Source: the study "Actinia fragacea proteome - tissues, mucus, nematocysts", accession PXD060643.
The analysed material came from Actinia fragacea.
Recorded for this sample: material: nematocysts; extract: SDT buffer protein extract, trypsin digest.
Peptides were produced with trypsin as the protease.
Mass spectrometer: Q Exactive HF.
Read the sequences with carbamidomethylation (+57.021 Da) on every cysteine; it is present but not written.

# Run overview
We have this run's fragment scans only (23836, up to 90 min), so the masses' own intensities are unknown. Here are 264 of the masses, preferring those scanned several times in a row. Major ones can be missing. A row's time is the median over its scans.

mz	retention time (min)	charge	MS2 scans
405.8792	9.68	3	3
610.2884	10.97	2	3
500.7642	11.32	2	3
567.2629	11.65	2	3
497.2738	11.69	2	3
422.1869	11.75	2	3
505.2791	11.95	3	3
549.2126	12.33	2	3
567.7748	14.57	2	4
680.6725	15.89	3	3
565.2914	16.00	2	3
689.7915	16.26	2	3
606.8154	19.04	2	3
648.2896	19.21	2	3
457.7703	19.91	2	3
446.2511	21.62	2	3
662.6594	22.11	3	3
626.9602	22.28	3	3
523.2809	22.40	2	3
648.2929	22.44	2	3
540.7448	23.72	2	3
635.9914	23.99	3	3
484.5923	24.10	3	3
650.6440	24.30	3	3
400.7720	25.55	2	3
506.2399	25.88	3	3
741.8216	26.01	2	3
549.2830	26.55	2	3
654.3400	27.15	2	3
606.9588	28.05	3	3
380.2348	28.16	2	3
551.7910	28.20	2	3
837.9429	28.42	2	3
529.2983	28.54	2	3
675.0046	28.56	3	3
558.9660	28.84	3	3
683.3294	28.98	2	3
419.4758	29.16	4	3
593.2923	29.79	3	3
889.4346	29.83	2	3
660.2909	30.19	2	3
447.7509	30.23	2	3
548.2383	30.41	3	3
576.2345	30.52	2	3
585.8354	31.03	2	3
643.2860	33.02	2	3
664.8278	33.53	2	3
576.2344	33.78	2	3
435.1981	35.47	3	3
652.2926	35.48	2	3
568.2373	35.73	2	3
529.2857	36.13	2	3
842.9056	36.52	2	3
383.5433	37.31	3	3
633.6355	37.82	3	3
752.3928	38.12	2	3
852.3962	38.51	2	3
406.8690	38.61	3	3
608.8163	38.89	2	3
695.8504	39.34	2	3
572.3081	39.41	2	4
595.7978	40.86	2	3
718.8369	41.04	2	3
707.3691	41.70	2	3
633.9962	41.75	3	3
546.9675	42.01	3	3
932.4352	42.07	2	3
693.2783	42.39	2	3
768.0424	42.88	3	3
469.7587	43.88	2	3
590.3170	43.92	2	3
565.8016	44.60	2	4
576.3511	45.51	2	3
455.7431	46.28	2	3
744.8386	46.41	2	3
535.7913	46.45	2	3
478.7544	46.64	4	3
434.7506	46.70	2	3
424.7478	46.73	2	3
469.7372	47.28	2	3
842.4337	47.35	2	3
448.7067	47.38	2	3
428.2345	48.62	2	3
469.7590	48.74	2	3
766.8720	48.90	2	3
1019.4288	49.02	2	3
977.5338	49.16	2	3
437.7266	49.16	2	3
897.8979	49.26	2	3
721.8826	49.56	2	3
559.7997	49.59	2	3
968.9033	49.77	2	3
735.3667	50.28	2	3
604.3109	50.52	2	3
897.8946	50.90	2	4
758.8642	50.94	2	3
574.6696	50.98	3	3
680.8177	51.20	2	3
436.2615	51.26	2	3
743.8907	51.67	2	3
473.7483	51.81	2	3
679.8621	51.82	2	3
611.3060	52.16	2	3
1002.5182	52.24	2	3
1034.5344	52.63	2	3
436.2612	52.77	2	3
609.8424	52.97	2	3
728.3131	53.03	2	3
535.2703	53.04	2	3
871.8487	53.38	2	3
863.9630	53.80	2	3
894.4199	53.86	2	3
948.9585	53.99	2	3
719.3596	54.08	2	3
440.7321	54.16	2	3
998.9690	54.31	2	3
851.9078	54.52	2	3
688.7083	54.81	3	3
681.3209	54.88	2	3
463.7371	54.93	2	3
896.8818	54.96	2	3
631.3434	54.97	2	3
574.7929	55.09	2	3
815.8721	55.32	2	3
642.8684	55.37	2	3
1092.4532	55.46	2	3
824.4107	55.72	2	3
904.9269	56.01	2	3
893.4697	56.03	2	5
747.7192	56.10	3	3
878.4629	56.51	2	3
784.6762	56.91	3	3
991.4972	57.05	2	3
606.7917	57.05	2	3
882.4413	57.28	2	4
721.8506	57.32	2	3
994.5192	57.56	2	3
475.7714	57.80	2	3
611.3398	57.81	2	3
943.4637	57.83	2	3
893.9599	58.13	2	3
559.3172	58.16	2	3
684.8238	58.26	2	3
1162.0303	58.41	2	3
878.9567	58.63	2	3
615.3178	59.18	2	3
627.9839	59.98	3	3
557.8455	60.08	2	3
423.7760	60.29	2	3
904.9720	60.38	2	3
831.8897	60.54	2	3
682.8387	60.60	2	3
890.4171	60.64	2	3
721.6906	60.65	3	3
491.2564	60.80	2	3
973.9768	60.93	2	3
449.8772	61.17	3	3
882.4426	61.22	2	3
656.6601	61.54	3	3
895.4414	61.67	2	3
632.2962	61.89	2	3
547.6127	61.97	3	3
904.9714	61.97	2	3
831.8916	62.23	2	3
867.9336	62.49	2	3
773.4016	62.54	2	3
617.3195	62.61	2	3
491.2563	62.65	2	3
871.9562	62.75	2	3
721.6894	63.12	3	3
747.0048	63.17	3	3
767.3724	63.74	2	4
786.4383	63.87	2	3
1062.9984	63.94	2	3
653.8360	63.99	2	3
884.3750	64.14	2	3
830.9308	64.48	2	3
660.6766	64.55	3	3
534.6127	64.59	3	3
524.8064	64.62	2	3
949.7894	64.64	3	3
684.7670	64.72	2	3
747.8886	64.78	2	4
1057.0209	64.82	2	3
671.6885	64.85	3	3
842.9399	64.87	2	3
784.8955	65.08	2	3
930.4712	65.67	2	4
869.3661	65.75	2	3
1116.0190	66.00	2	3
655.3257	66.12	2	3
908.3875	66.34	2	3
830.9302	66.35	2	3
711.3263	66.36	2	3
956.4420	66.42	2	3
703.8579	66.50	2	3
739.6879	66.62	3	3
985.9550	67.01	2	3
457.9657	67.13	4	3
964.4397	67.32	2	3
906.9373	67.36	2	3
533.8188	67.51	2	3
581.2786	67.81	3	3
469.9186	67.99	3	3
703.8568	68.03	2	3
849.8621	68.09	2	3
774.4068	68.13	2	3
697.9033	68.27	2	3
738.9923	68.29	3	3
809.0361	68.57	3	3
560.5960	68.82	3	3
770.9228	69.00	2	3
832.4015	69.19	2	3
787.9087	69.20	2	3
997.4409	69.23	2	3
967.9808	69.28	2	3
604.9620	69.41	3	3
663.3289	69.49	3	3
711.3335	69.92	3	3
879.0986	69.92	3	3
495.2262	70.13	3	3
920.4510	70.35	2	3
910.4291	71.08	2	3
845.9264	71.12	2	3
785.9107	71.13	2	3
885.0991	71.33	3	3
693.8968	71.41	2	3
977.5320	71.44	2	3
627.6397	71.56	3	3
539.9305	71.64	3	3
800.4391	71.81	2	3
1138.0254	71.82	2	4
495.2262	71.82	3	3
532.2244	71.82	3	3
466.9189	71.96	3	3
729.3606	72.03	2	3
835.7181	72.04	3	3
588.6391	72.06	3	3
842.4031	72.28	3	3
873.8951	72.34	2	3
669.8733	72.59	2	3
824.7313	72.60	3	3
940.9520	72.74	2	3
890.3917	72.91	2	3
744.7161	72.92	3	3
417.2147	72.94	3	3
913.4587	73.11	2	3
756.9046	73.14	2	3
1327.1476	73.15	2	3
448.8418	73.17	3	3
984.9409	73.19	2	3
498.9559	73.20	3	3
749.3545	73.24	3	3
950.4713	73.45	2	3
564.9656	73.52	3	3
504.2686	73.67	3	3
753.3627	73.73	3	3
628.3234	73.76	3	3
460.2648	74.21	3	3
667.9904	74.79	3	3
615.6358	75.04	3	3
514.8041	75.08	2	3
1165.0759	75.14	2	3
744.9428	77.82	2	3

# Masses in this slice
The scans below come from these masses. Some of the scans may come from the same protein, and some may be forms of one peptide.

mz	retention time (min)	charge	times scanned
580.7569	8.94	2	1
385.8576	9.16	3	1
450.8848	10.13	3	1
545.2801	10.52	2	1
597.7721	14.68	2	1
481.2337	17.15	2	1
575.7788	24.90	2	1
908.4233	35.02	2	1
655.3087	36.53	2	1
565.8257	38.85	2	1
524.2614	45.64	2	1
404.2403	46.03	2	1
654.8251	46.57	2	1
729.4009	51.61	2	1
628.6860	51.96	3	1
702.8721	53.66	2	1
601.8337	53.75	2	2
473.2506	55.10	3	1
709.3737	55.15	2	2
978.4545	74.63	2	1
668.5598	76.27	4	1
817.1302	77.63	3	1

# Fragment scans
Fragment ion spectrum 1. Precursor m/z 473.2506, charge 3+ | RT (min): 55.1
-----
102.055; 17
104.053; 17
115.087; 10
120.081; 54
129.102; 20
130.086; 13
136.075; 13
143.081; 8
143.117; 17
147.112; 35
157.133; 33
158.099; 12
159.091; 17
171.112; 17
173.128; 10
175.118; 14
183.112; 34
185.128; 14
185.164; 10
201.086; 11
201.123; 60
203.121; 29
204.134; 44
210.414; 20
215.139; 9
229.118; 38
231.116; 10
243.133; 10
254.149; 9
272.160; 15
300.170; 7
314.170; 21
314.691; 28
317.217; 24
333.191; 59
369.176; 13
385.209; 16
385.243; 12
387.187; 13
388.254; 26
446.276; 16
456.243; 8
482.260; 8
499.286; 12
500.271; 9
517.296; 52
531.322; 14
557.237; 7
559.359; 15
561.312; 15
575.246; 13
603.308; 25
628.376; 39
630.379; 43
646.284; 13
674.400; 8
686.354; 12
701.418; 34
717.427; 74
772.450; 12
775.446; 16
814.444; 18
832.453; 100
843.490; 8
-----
Peaks accounted for: 147.11 = y1 +K; 204.13 = y2 +G; 317.22 = y3 +I; 388.25 = y4 +A; 517.30 = y5 +E; 630.38 = y6 +I; 701.42 = y7 +A; 772.45 = y8 +A; 843.49 = y9 +A; 231.12 = b2 +MV; 575.25 = b6; 646.28 = b7 +A; 129.10 = y1-H2O; 130.09 = y1-NH3; 499.29 = y5-H2O; 500.27 = y5-NH3; 557.24 = b6-H2O; 203.12 = a2; 314.17 = int AIE; 385.21 = int AAIE; 102.06 = immonium E; 104.05 = immonium M
Candidate: MVGASEAAAIEAIGK - 0.99

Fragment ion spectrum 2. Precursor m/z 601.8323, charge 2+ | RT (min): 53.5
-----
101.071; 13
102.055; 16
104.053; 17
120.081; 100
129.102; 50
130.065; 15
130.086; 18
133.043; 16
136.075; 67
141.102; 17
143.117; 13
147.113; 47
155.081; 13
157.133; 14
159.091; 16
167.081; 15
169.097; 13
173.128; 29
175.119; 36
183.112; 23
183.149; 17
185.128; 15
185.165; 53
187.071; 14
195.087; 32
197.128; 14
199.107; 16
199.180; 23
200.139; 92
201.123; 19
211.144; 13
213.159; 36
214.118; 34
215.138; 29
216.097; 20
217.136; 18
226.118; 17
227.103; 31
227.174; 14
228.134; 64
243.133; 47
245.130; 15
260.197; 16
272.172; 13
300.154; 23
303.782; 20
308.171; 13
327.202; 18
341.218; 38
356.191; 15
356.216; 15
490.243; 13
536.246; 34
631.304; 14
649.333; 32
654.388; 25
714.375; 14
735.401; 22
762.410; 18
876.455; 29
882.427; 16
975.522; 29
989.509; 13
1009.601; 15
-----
Peaks accounted for: 147.11 = y1 +K; 536.25 = y5; 649.33 = y6 +L; 762.41 = y7 +L; 876.46 = y8 +N; 975.52 = y9 +V; 228.13 = b2 +NI; 327.20 = b3 +V; 129.10 = y1-H2O; 130.09 = y1-NH3; 200.14 = a2; 341.22 = int NLL; 133.04 = immonium C(cam)
Candidate: NIVNLLGACTK - 0.99

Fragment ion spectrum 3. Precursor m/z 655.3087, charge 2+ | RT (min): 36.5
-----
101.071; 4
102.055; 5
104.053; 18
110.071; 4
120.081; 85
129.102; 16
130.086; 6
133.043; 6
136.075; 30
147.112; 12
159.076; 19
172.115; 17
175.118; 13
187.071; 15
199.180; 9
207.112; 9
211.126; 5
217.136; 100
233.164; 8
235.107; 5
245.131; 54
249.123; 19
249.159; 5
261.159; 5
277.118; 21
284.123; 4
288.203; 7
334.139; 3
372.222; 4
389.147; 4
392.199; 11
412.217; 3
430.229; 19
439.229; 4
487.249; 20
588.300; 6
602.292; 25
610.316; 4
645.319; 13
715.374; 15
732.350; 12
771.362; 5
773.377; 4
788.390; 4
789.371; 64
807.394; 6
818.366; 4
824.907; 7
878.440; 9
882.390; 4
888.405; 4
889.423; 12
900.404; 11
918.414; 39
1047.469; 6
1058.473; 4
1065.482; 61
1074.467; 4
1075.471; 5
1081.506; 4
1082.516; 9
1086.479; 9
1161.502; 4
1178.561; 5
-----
Peaks accounted for: 147.11 = y1 +K; 430.23 = y4 +PGE; 487.25 = y5 +G; 588.30 = y6 +T; 645.32 = y7 +G; 732.35 = y8 +S; 789.37 = y9 +G; 918.41 = y10 +E; 1065.48 = y11 +F; 1178.56 = y12 +L; 245.13 = b2 +ML; 392.20 = b3 +F; 129.10 = y1-H2O; 130.09 = y1-NH3; 412.22 = y4-H2O; 771.36 = y9-H2O; 900.40 = y10-H2O; 1047.47 = y11-H2O; 217.14 = a2; 159.08 = int GT; 187.07 = int EG; 233.16 = int LF-CO; 249.12 = int FE-CO; 261.16 = int LF; 277.12 = int FE; 284.12 = int PGE; 334.14 = int FEG; 102.06 = immonium E; 104.05 = immonium M; 120.08 = immonium F
Candidate: MLFEGSGTGPGEK - 0.99

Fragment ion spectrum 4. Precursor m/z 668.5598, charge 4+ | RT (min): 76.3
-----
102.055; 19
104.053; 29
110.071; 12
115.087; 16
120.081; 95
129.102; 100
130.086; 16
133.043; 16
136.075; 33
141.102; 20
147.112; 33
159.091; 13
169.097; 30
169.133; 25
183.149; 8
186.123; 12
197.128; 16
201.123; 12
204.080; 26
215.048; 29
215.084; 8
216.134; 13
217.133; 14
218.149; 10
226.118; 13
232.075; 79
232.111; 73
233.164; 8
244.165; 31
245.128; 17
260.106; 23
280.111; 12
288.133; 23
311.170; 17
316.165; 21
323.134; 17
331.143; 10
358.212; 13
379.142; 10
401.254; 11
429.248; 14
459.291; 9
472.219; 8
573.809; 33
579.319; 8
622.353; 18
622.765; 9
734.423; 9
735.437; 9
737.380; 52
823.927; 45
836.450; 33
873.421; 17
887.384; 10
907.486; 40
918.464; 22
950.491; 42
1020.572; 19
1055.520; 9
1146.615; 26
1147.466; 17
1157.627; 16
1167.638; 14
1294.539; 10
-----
Peaks accounted for: none made
Candidate: none found

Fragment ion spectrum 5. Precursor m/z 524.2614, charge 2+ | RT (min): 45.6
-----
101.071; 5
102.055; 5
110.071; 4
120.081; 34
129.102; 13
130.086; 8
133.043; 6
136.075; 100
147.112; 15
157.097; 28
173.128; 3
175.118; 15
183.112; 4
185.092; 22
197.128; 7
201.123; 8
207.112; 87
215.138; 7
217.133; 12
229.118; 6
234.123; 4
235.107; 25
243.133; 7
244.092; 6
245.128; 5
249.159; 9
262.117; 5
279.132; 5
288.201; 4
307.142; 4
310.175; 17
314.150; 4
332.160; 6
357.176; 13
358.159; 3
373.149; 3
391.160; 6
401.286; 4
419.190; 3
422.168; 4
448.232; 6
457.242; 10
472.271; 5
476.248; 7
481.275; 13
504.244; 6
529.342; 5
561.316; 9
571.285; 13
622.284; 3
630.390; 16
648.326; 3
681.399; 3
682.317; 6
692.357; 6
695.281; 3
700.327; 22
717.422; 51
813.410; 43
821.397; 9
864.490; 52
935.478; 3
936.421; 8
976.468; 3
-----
Peaks accounted for: 147.11 = y1 +K; 310.18 = y2 +Y; 457.24 = y3 +F; 571.29 = y4 +N; 700.33 = y5 +E; 813.41 = y6 +L; 976.47 = y7 +Y; 235.11 = b2 +AY; 129.10 = y1-H2O; 130.09 = y1-NH3; 682.32 = y5-H2O; 207.11 = a2; 215.14 = int LE-CO; 234.12 = int NF-CO; 243.13 = int LE; 244.09 = int EN; 262.12 = int NF; 357.18 = int LEN; 373.15 = int ENF-H2O; 391.16 = int ENF; 504.24 = int LENF; 102.06 = immonium E; 120.08 = immonium F; 136.08 = immonium Y
Candidate: AYLENFYK - 0.99
Looks chimeric with: SPFSTQLIR (2+, m/z 524.79): 175.12 = y1; 185.09 = b2; 288.20 = y2; 332.16 = b3; 401.29 = y3; 419.19 = b4; 529.34 = y4; 630.39 = y5; 717.42 = y6; 864.49 = y7

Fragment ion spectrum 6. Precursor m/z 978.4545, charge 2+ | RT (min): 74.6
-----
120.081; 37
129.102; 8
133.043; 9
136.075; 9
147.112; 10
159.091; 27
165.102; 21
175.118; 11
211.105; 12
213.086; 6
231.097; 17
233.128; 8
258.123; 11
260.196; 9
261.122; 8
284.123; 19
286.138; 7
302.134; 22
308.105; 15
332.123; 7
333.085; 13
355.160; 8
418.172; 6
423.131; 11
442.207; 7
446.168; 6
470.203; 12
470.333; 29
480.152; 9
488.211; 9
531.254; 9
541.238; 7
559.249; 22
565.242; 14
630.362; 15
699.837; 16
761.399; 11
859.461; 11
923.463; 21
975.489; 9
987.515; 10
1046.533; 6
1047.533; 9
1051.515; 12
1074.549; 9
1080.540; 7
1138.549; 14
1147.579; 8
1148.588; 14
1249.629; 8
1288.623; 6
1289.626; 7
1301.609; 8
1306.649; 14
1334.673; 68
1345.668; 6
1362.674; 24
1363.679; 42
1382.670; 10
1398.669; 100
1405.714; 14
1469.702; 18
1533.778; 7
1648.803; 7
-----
Peaks accounted for: 147.11 = y1 +K; 260.20 = y2 +L; 470.33 = y4 +PI; 630.36 = y5 +C; 761.40 = y6 +M; 975.49 = y8 +DV; 1046.53 = y9 +A; 1147.58 = y10 +T; 1362.67 = y13 +GGT; 308.11 = b2 +FC; 423.13 = b3 +D; 480.15 = b4 +G; 129.10 = y1-H2O; 1288.62 = y12-NH3; 286.14 = int DGL; 333.09 = int CDG; 446.17 = int CDGL; 120.08 = immonium F; 133.04 = immonium C(cam); 1047.53 = y9 isotope; 1148.59 = y10 isotope; 1289.63 = y12-NH3 isotope; 1363.68 = y13 isotope
Candidate: FCDGLGGTTADVMCPILK at M+1 - 0.99

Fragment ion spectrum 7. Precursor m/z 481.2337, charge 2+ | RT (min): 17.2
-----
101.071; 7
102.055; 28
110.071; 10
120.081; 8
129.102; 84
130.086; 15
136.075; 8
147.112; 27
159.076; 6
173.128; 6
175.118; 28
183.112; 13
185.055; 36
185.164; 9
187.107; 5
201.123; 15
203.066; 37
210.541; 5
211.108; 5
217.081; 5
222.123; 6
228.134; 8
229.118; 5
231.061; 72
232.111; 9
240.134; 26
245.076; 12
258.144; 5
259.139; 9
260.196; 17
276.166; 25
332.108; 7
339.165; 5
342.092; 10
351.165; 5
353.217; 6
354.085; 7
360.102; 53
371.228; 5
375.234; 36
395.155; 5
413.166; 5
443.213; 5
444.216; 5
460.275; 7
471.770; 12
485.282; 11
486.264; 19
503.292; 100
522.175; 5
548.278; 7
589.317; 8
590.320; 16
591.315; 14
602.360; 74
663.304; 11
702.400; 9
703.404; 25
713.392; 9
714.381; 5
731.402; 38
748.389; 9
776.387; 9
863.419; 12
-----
Peaks accounted for: 175.12 = y1 +R; 276.17 = y2 +T; 375.23 = y3 +V; 503.29 = y4 +Q; 602.36 = y5 +V; 731.40 = y6 +E; 231.06 = b2 +DD; 360.10 = b3 +E; 259.14 = y2-NH3; 485.28 = y4-H2O; 486.26 = y4-NH3; 713.39 = y6-H2O; 714.38 = y6-NH3; 342.09 = b3-H2O; 203.07 = a2; 332.11 = a3; 173.13 = int VT-CO; 183.11 = int VT-H2O; 201.12 = int VT; 211.11 = int EV-H2O; 217.08 = int DE-CO; 228.13 = int VQ; 229.12 = int EV; 245.08 = int DE; 101.07 = immonium Q; 102.06 = immonium E
Candidate: DDEVQVTR - 0.99
Looks chimeric with: EKIEAELK (2+, m/z 480.27): 147.11 = y1; 258.14 = b2; 260.20 = y2; 371.23 = b3; 460.28 = y4; 589.32 = y5; 702.40 = y6

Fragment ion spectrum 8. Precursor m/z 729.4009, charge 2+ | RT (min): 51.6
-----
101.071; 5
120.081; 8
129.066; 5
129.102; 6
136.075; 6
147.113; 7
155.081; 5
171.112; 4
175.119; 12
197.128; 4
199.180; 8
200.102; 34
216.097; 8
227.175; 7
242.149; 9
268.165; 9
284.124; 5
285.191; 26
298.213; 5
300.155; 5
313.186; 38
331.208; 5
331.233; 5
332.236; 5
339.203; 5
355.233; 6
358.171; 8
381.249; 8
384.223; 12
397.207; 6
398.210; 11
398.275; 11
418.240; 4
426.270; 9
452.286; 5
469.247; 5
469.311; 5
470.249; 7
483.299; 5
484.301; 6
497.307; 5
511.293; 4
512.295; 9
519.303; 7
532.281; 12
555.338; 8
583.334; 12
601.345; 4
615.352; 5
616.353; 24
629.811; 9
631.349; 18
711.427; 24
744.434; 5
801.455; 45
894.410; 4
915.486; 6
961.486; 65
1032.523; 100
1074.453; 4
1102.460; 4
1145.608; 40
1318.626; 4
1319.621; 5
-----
Peaks accounted for: 175.12 = y1 +R; 331.21 = y3 +GV; 418.24 = y4 +S; 532.28 = y5 +N; 631.35 = y6 +V; 744.43 = y7 +I; 801.46 = y8 +G; 961.49 = y9 +C; 1032.52 = y10 +A; 1145.61 = y11 +L; 129.07 = b2 +AG; 200.10 = b3 +A; 313.19 = b4 +L; 426.27 = b5 +L; 497.31 = b6 +A; 101.07 = a2; 285.19 = a4; 398.28 = a5; 469.31 = a6; 171.11 = int GI; 199.18 = int LL-CO; 227.18 = int LL; 242.15 = int GAL; 298.21 = int ALL; 355.23 = int GALL; 358.17 = int VNSG; 384.22 = int GIVN
Candidate: AGALLACGIVNSGVR - 0.99

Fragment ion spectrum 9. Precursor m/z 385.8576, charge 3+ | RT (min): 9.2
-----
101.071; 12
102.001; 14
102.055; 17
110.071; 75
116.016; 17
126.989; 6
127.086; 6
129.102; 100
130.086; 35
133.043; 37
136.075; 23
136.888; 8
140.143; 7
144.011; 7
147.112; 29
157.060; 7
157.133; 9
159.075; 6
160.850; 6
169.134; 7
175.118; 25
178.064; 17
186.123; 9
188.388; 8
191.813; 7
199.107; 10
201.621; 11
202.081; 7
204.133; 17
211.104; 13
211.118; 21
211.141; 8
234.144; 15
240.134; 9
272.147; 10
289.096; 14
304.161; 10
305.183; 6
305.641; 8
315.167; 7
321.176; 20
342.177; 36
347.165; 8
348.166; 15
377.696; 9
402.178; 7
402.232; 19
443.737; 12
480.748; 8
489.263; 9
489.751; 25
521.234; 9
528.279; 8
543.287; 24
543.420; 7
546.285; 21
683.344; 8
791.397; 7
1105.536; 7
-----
Peaks accounted for: 147.11 = y1 +K; 204.13 = y2 +G; 305.18 = y3 +T; 402.23 = y4 +P; 201.62 = y4 2+; 489.26 = y5 +S; 546.29 = y6 +G; 683.34 = y7 +H; 342.18 = y7 2+; 377.70 = y8 2+ +A; 289.10 = b2 +CQ; 402.18 = b3 +L; 305.64 = b5 2+ +AH; 129.10 = y1-H2O; 130.09 = y1-NH3; 186.12 = y2-H2O; 528.28 = y6-H2O; 489.75 = y10-NH3 2+; 133.04 = a1; 159.08 = int TG; 199.11 = int PT; 101.07 = immonium Q; 110.07 = immonium H
Candidate: CQLAHGSPTGK - 0.99

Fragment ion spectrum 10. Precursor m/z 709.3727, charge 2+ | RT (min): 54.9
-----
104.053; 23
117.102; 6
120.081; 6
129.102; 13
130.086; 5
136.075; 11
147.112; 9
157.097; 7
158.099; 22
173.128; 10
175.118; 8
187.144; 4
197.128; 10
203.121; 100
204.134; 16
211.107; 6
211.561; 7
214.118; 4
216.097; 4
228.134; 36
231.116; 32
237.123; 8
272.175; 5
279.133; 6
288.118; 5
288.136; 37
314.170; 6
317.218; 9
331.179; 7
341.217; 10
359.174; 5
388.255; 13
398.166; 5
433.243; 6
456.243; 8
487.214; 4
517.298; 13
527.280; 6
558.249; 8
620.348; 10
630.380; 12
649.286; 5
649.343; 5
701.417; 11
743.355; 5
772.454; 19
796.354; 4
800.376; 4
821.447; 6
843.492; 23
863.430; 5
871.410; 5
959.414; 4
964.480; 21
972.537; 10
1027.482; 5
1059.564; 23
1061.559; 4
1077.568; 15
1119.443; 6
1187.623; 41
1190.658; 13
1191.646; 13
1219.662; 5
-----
Same neutral mass as scan 1, in a different charge state and at about the same time. The peaks in common include that scan's y2, y3, y4, y5, y6, y7, y8 and y9.
Peaks accounted for: 147.11 = y1 +K; 204.13 = y2 +G; 317.22 = y3 +I; 388.26 = y4 +A; 517.30 = y5 +E; 630.38 = y6 +I; 701.42 = y7 +A; 772.45 = y8 +A; 843.49 = y9 +A; 972.54 = y10 +E; 1059.56 = y11 +S; 1187.62 = y13 +GA; 231.12 = b2 +MV; 288.14 = b3 +G; 359.17 = b4 +A; 129.10 = y1-H2O; 130.09 = y1-NH3; 203.12 = a2; 331.18 = a4; 157.10 = int VG; 214.12 = int AAA; 216.10 = int GAS; 228.13 = int VGA; 288.12 = int ASE; 314.17 = int AIE; 104.05 = immonium M
Candidate: MVGASEAAAIEAIGK - 0.99

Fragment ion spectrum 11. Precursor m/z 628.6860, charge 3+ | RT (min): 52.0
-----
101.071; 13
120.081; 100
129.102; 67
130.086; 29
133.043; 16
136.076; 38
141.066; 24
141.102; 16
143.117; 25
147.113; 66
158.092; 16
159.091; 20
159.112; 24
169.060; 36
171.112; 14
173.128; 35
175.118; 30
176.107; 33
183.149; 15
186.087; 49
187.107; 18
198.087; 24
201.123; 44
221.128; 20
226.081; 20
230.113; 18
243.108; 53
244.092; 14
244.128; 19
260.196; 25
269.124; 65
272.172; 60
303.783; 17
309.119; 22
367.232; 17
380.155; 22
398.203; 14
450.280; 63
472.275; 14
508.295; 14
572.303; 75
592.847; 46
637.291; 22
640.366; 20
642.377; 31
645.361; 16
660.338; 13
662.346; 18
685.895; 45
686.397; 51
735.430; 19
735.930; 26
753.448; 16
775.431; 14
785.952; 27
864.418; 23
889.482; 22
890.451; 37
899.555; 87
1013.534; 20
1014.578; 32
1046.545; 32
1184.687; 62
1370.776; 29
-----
Peaks accounted for: 147.11 = y1 +K; 173.13 = y3 2+ +VV; 899.56 = y8; 450.28 = y8 2+; 1014.58 = y9 +D; 1184.69 = y11 +GI; 592.85 = y11 2+; 642.38 = y12 2+ +V; 1370.78 = y13 +S; 685.90 = y13 2+; 735.43 = y14 2+ +V; 785.95 = y15 2+ +T; 186.09 = b2 +AN; 243.11 = b3 +G; 129.10 = y1-H2O; 130.09 = y1-NH3; 169.06 = b2-NH3; 226.08 = b3-NH3; 158.09 = a2; 230.11 = int GAT; 244.13 = int SVG; 686.40 = y13 2+ isotope; 735.93 = y14 2+ isotope
Candidate: ANGATVSVGIDPSKVE[+14.0157]VVK - 0.65 or ANGATVSVGIDPSK[+14.0157]VEVVK - 0.15

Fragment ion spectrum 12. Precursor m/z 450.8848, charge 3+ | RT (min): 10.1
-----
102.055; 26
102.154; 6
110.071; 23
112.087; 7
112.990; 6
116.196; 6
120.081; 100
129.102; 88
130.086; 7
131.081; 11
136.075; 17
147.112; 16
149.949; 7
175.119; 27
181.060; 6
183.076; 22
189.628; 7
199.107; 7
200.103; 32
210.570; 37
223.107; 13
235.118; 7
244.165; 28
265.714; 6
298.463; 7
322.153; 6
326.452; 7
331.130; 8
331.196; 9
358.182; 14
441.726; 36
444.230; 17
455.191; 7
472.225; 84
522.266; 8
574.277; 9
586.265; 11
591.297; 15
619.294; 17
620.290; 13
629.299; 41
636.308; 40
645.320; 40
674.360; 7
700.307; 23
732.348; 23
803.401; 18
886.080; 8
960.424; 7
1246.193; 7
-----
Peaks accounted for: 147.11 = y1 +K; 244.17 = y2 +P; 331.20 = y3 +S; 574.28 = y5 +EN; 645.32 = y6 +A; 732.35 = y7 +S; 358.18 = b4; 472.23 = b5 +N; 619.29 = b6 +F; 129.10 = y1-H2O; 130.09 = y1-NH3; 444.23 = a5; 591.30 = a6; 102.06 = immonium E; 112.09 = immonium R-NH3; 120.08 = immonium F
Candidate: RGGSNFSAENSPK - 0.99

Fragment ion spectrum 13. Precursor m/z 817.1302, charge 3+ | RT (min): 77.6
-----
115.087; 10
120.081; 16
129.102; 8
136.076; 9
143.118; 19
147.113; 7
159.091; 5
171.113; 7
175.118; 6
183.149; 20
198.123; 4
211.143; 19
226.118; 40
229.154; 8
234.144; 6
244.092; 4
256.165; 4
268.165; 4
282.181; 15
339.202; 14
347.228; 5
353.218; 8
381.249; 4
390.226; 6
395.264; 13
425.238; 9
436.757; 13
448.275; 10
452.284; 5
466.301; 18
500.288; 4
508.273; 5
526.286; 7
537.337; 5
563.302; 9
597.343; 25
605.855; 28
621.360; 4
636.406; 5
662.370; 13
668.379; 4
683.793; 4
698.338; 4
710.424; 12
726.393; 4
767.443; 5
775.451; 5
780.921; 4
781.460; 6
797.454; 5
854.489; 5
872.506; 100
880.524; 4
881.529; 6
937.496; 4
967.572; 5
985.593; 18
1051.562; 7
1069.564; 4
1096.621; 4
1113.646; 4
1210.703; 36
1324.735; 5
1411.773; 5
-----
Peaks accounted for: 147.11 = y1 +K; 234.14 = y2 +S; 347.23 = y3 +L; 448.28 = y4 +T; 563.30 = y5 +D; 662.37 = y6 +V; 775.45 = y7 +I; 872.51 = y8 +P; 436.76 = y8 2+; 985.59 = y9 +L; 1113.65 = y10 +Q; 1210.70 = y11 +P; 605.86 = y11 2+; 1324.74 = y12 +N; 1411.77 = y13 +S; 171.11 = b2 +AV; 268.17 = b3 +P; 381.25 = b4 +L; 452.28 = b5 +A; 636.41 = b7 +LA; 767.44 = b8 +M; 880.52 = b9 +L; 967.57 = b10 +S; 129.10 = y1-H2O; 854.49 = y8-H2O; 1096.62 = y10-NH3; 597.34 = y11-NH3 2+; 143.12 = a2; 183.15 = int PL-CO; 198.12 = int PQ-CO; 211.14 = int PL; 226.12 = int PQ; 256.17 = int ALA; 282.18 = int PLA; 339.20 = int PQL; 395.26 = int PLAL; 425.24 = int PIVD; 466.30 = int PLALA; 526.29 = int PIVDT
Candidate: AVPLALAMLSASNPQLPIVDTLSK - 0.99

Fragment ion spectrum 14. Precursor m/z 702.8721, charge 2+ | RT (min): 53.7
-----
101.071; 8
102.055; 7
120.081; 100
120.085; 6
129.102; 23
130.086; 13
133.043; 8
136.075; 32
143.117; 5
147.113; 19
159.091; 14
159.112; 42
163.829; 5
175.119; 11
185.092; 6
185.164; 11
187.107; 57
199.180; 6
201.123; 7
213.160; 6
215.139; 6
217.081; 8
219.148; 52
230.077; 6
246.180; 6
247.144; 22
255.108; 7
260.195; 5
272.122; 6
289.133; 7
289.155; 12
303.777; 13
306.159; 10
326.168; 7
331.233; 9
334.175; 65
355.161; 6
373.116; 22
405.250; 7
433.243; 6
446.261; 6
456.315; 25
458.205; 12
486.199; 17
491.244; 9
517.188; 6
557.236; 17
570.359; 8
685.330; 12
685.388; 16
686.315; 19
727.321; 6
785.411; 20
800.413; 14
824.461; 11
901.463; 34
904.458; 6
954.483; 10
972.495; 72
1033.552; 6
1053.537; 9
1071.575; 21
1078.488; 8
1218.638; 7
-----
Peaks accounted for: 147.11 = y1 +K; 246.18 = y2 +V; 456.32 = y4 +PL; 570.36 = y5 +N; 685.39 = y6 +D; 800.41 = y7 +D; 901.46 = y8 +T; 972.50 = y9 +A; 1071.58 = y10 +V; 1218.64 = y11 +F; 187.11 = b2 +SV; 334.18 = b3 +F; 433.24 = b4 +V; 129.10 = y1-H2O; 130.09 = y1-NH3; 954.48 = y9-H2O; 159.11 = a2; 405.25 = a4; 185.16 = int LV-CO; 213.16 = int LV; 217.08 = int TD; 219.15 = int VF-CO; 230.08 = int DN; 247.14 = int VF; 120.08 = immonium F
Candidate: SVFVATDDNPLVK - 0.99

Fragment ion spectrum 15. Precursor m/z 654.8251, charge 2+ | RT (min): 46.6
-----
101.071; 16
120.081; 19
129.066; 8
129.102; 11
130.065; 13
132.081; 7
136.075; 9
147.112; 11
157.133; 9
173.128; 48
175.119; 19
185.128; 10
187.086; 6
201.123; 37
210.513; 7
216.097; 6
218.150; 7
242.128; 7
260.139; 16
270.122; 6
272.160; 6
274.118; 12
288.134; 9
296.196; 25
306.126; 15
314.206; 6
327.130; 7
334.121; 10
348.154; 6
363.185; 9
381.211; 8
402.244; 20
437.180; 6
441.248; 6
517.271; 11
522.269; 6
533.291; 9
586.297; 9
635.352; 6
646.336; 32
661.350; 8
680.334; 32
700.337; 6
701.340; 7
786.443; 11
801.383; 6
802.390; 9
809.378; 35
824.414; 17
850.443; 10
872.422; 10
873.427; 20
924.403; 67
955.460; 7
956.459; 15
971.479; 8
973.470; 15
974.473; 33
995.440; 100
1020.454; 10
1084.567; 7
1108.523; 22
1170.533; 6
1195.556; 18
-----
Peaks accounted for: 175.12 = y1 +R; 402.24 = y3 +QV; 517.27 = y4 +D; 680.33 = y5 +Y; 809.38 = y6 +E; 924.40 = y7 +D; 995.44 = y8 +A; 1108.52 = y9 +I; 1195.56 = y10 +S; 201.12 = b2 +LS; 314.21 = b3 +I; 296.20 = b3-H2O; 173.13 = a2; 157.13 = int IA-CO; 185.13 = int IA; 272.16 = int SIA; 101.07 = immonium Q; 136.08 = immonium Y
Candidate: LSIADEYDQVR - 0.99
Looks chimeric with: QPLFYQGISEK (2+, m/z 655.34): 147.11 = y1; 363.19 = y3; 533.29 = y5; 661.35 = y6; 824.41 = y7; 971.48 = y8; 1084.57 = y9

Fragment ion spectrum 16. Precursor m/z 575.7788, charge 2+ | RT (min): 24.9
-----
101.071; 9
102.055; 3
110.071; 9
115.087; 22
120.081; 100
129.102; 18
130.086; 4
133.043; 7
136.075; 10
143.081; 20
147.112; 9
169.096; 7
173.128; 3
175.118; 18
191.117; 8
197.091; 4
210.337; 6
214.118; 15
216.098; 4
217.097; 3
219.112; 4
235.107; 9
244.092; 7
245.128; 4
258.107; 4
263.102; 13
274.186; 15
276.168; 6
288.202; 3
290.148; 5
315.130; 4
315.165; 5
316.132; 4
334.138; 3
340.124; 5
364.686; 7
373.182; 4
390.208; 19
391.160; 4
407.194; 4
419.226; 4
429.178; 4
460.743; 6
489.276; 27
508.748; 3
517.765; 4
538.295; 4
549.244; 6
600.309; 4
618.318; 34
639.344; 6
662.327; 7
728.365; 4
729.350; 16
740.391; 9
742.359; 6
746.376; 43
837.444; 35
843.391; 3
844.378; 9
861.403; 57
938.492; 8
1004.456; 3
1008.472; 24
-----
Peaks accounted for: 175.12 = y1 +R; 276.17 = y2 +T; 390.21 = y3 +N; 489.28 = y4 +V; 618.32 = y5 +E; 746.38 = y6 +Q; 861.40 = y7 +D; 1008.47 = y8 +F; 143.08 = b2 +AA; 290.15 = b3 +F; 373.18 = y3-NH3; 600.31 = y5-H2O; 728.37 = y6-H2O; 729.35 = y6-NH3; 364.69 = y6-H2O 2+; 843.39 = y7-H2O; 844.38 = y7-NH3; 115.09 = a2; 191.12 = int AF-CO; 216.10 = int NT; 219.11 = int AF; 235.11 = int FD-CO; 244.09 = int DQ; 258.11 = int QE; 263.10 = int FD; 334.14 = int AFD; 391.16 = int FDQ; 101.07 = immonium Q; 102.06 = immonium E; 120.08 = immonium F
Candidate: AAFDQEVNTR - 0.99
Looks chimeric with: VNTPTTTVYR (2+, m/z 576.31): 214.12 = b2; 315.17 = b3; 538.30 = y4; 639.34 = y5; 740.39 = y6; 837.44 = y7; 938.49 = y8

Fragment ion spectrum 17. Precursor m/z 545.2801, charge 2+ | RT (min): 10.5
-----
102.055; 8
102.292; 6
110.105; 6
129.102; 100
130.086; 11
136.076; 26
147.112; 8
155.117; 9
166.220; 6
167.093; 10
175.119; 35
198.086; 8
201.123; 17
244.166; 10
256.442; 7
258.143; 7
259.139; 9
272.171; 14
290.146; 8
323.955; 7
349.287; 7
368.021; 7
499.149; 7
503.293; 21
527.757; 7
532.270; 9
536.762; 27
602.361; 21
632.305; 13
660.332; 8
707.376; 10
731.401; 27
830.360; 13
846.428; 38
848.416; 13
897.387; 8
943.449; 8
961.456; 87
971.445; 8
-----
Relative to scan 7, the neutral mass is about 128.09 Da heavier. The peaks in common include scan 7's y1, y4, y5 and y6.
Peaks accounted for: 175.12 = y1 +R; 503.29 = y4 +QVT; 602.36 = y5 +V; 731.40 = y6 +E; 846.43 = y7 +D; 961.46 = y8 +D; 259.14 = y2-NH3; 943.45 = y8-H2O; 536.76 = precursor-NH3 2+; 201.12 = int VT; 102.06 = immonium E
Candidate: KDDEVQVTR - 0.99

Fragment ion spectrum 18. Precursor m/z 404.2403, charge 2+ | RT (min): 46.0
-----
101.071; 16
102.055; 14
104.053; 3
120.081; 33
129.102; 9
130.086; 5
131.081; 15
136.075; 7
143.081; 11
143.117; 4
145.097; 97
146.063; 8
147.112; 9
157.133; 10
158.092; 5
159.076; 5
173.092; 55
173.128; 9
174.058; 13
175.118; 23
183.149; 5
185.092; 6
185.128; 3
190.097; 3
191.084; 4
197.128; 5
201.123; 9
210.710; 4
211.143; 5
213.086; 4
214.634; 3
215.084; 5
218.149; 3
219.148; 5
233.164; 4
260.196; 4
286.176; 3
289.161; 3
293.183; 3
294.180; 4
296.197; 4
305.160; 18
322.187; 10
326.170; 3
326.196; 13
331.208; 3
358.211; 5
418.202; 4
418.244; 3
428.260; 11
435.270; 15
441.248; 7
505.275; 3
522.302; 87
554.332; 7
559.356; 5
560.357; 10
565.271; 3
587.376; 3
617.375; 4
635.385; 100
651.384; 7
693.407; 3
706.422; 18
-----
Peaks accounted for: 175.12 = y1 +R; 322.19 = y2 +F; 435.27 = y3 +I; 522.30 = y4 +S; 635.39 = y5 +L; 706.42 = y6 +A; 173.09 = b2 +TA; 286.18 = b3 +L; 158.09 = y1-NH3; 305.16 = y2-NH3; 418.24 = y3-NH3; 505.28 = y4-NH3; 617.38 = y5-H2O; 145.10 = a2; 157.13 = int AL-CO; 173.13 = int LS-CO; 185.13 = int AL; 201.12 = int LS; 120.08 = immonium F
Candidate: TALSIFR - 0.99

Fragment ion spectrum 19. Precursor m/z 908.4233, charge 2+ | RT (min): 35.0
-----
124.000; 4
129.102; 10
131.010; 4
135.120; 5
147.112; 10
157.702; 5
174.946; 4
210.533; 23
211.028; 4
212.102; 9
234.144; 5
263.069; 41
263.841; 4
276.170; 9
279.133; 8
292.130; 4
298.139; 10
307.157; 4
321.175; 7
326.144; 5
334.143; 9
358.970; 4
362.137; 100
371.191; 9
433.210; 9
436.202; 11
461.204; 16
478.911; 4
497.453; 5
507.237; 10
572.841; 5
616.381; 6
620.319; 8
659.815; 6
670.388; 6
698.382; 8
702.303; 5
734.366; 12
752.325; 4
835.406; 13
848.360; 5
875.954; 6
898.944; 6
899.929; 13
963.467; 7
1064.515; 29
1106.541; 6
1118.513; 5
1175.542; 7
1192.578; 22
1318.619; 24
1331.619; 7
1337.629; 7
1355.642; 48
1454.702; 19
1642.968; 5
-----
Peaks accounted for: 147.11 = y1 +K; 234.14 = y2 +S; 321.18 = y3 +S; 436.20 = y4 +D; 507.24 = y5 +A; 620.32 = y6 +I; 734.37 = y7 +N; 835.41 = y8 +T; 963.47 = y9 +Q; 1064.52 = y10 +T; 1192.58 = y11 +Q; 1355.64 = y12 +Y; 1454.70 = y13 +V; 263.07 = b2 +M[+15.9949]D; 362.14 = b3 +V; 461.20 = b4 +V; 752.33 = b6 +YQ; 129.10 = y1-H2O; 1175.54 = y11-NH3; 1337.63 = y12-H2O; 298.14 = b3-CH4SO; 334.14 = a3; 433.21 = a4; 292.13 = int YQ
Candidate: M[+15.9949]DVVYQTQTNIADSSK - 0.99

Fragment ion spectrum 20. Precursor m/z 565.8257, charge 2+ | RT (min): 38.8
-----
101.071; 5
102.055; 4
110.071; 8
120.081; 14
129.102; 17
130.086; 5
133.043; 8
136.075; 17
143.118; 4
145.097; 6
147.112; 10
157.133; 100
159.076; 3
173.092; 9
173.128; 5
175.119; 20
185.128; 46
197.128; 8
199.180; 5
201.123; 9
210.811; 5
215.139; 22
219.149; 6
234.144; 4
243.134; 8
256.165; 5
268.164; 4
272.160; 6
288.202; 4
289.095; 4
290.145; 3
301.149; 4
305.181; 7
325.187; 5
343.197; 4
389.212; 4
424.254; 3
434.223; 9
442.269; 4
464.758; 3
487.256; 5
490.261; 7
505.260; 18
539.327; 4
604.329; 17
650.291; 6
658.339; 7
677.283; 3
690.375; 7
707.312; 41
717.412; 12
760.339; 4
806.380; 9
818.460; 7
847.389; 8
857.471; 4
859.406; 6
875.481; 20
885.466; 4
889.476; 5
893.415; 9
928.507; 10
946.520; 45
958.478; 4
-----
Peaks accounted for: 147.11 = y1 +K; 234.14 = y2 +S; 305.18 = y3 +A; 434.22 = y4 +E; 505.26 = y5 +A; 604.33 = y6 +V; 717.41 = y7 +L; 818.46 = y8 +T; 875.48 = y9 +G; 946.52 = y10 +A; 185.13 = b2 +AI; 256.17 = b3 +A; 129.10 = y1-H2O; 130.09 = y1-NH3; 857.47 = y9-H2O; 928.51 = y10-H2O; 464.76 = y10-H2O 2+; 157.13 = a2; 159.08 = int GT; 197.13 = int TL-H2O; 215.14 = int TL; 272.16 = int GTL; 343.20 = int IAGT; 102.06 = immonium E
Candidate: AIAGTLVAEASK - 0.99

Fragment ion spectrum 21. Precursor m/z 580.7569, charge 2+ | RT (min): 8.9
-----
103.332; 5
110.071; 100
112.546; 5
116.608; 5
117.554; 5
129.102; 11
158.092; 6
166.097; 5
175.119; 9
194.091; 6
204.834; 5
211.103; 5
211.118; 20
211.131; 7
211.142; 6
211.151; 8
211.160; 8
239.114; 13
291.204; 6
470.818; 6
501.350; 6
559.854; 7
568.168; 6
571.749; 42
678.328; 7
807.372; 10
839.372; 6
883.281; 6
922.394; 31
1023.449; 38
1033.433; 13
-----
Peaks accounted for: 175.12 = y1 +R; 678.33 = y5; 807.37 = y6 +E; 922.39 = y7 +D; 1023.45 = y8 +T; 239.11 = b2 +HT; 158.09 = y1-NH3; 211.12 = a2; 571.75 = precursor-H2O 2+; 110.07 = immonium H
Candidate: HTDENNFQR - 0.99

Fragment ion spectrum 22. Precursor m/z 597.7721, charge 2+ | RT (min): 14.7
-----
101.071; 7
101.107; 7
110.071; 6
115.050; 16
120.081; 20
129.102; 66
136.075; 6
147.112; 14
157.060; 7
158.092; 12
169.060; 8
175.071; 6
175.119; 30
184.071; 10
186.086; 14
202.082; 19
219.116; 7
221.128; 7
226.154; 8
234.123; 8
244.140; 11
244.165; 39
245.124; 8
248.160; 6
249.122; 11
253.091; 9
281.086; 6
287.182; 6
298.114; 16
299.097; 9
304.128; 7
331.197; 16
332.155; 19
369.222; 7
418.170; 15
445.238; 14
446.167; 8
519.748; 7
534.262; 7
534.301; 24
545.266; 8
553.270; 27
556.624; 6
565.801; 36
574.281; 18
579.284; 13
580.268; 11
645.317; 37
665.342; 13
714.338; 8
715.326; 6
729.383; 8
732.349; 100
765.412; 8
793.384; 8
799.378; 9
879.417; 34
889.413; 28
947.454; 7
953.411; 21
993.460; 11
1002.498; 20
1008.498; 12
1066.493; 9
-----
Compared with scan 12, this peptide measures about 156.10 Da lighter. Recurring here: scan 12's y1, y2, y3, y5, y6 and y7. Moved by the same mass: scan 12's b4 to 202.08 (b3 here).
Peaks accounted for: 147.11 = y1 +K; 244.17 = y2 +P; 331.20 = y3 +S; 445.24 = y4 +N; 574.28 = y5 +E; 645.32 = y6 +A; 732.35 = y7 +S; 879.42 = y8 +F; 993.46 = y9 +N; 115.05 = b2 +GG; 202.08 = b3 +S; 129.10 = y1-H2O; 226.15 = y2-H2O; 714.34 = y7-H2O; 715.33 = y7-NH3; 184.07 = b3-H2O; 298.11 = b4-H2O; 299.10 = b4-NH3; 446.17 = b5-NH3; 101.11 = immonium K; 120.08 = immonium F
Candidate: GGSNFSAENSPK - 0.99

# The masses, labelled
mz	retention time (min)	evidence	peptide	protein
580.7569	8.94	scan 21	HTDENNFQR	26S proteasome non-ATPase regulatory subunit 2 (A0A6P8HCE6)
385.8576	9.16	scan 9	CQLAHGSPTGK	PDZ domain-containing protein GIPC1-like (A0A6P8HKH9)
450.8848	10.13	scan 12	RGGSNFSAENSPK	PDZ domain-containing protein GIPC1-like (A0A6P8HKH9)
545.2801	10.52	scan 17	KDDEVQVTR	60S ribosomal protein L26-like (A0A6P8H2F9)
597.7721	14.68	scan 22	GGSNFSAENSPK	PDZ domain-containing protein GIPC1-like (A0A6P8HKH9)
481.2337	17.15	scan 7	DDEVQVTR	60S ribosomal protein L26-like (A0A6P8H2F9)
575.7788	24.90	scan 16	AAFDQEVNTR	Flotillin-2a-like (A0A6P8H8U5)
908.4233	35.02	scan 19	M[+15.9949]DVVYQTQTNIADSSK	Flotillin-2a-like (A0A6P8H8U5)
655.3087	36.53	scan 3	MLFEGSGTGPGEK	V-type proton ATPase subunit (A0A6P8ICU1)
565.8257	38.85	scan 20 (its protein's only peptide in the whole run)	AIAGTLVAEASK	Inactive rhomboid protein 1-like isoform X1 (A0A6P8HNC9) (rests on one peptide)
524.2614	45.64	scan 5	AYLENFYK	V-type proton ATPase subunit (A0A6P8ICU1)
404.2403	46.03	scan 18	TALSIFR	26S proteasome non-ATPase regulatory subunit 2 (A0A6P8HCE6)
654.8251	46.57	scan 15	LSIADEYDQVR	V-type proton ATPase subunit (A0A6P8ICU1)
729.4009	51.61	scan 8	AGALLACGIVNSGVR	26S proteasome non-ATPase regulatory subunit 2 (A0A6P8HCE6)
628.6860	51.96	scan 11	ANGATVSVGIDPSKVE[+14.0157]VVK (site uncertain)	60S ribosomal protein L26-like (A0A6P8H2F9)
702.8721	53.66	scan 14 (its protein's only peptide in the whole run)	SVFVATDDNPLVK	GDP-fucose protein O-fucosyltransferase 1 (A0A6P8HQV5) (rests on one peptide)
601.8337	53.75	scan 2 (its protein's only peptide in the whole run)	NIVNLLGACTK	receptor protein-tyrosine kinase (A0A6P8IWU4) (rests on one peptide)
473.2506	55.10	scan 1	MVGASEAAAIEAIGK	Flotillin-2a-like (A0A6P8H8U5)
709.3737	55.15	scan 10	MVGASEAAAIEAIGK	Flotillin-2a-like (A0A6P8H8U5)
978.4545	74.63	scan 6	FCDGLGGTTADVMCPILK at M+1	V-type proton ATPase subunit (A0A6P8ICU1)
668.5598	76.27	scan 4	no label	-
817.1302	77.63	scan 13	AVPLALAMLSASNPQLPIVDTLSK	26S proteasome non-ATPase regulatory subunit 2 (A0A6P8HCE6)

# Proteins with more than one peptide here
- Scans 1, 10, 16 and 19: 3 peptides of Flotillin-2a-like (LOC116288931, A0A6P8H8U5, Actinia tenebrosa). These scans cover residues 202-217, 224-233 and 321-335 of its 427 residues.
- Scans 3, 5, 6 and 15: 4 peptides of V-type proton ATPase subunit (LOC116298572, A0A6P8ICU1, Actinia tenebrosa). These scans cover residues 194-219, 261-271 and 282-294 of its 357 residues.
- Scans 7, 11 and 17: 3 peptides of 60S ribosomal protein L26-like (LOC116287113, A0A6P8H2F9, Actinia tenebrosa). These scans cover residues 51-59 and 90-108 of its 144 residues.
- Scans 8, 13, 18 and 21: 4 peptides of 26S proteasome non-ATPase regulatory subunit 2 (LOC116287649, A0A6P8HCE6, Actinia tenebrosa). These scans cover residues 206-214, 237-243, 431-445 and 681-704 of its 904 residues.
- Scans 9, 12 and 22: 3 peptides of PDZ domain-containing protein GIPC1-like (LOC116293059, A0A6P8HKH9, Actinia tenebrosa). These scans cover residues 6-18 and 114-124 of its 391 residues.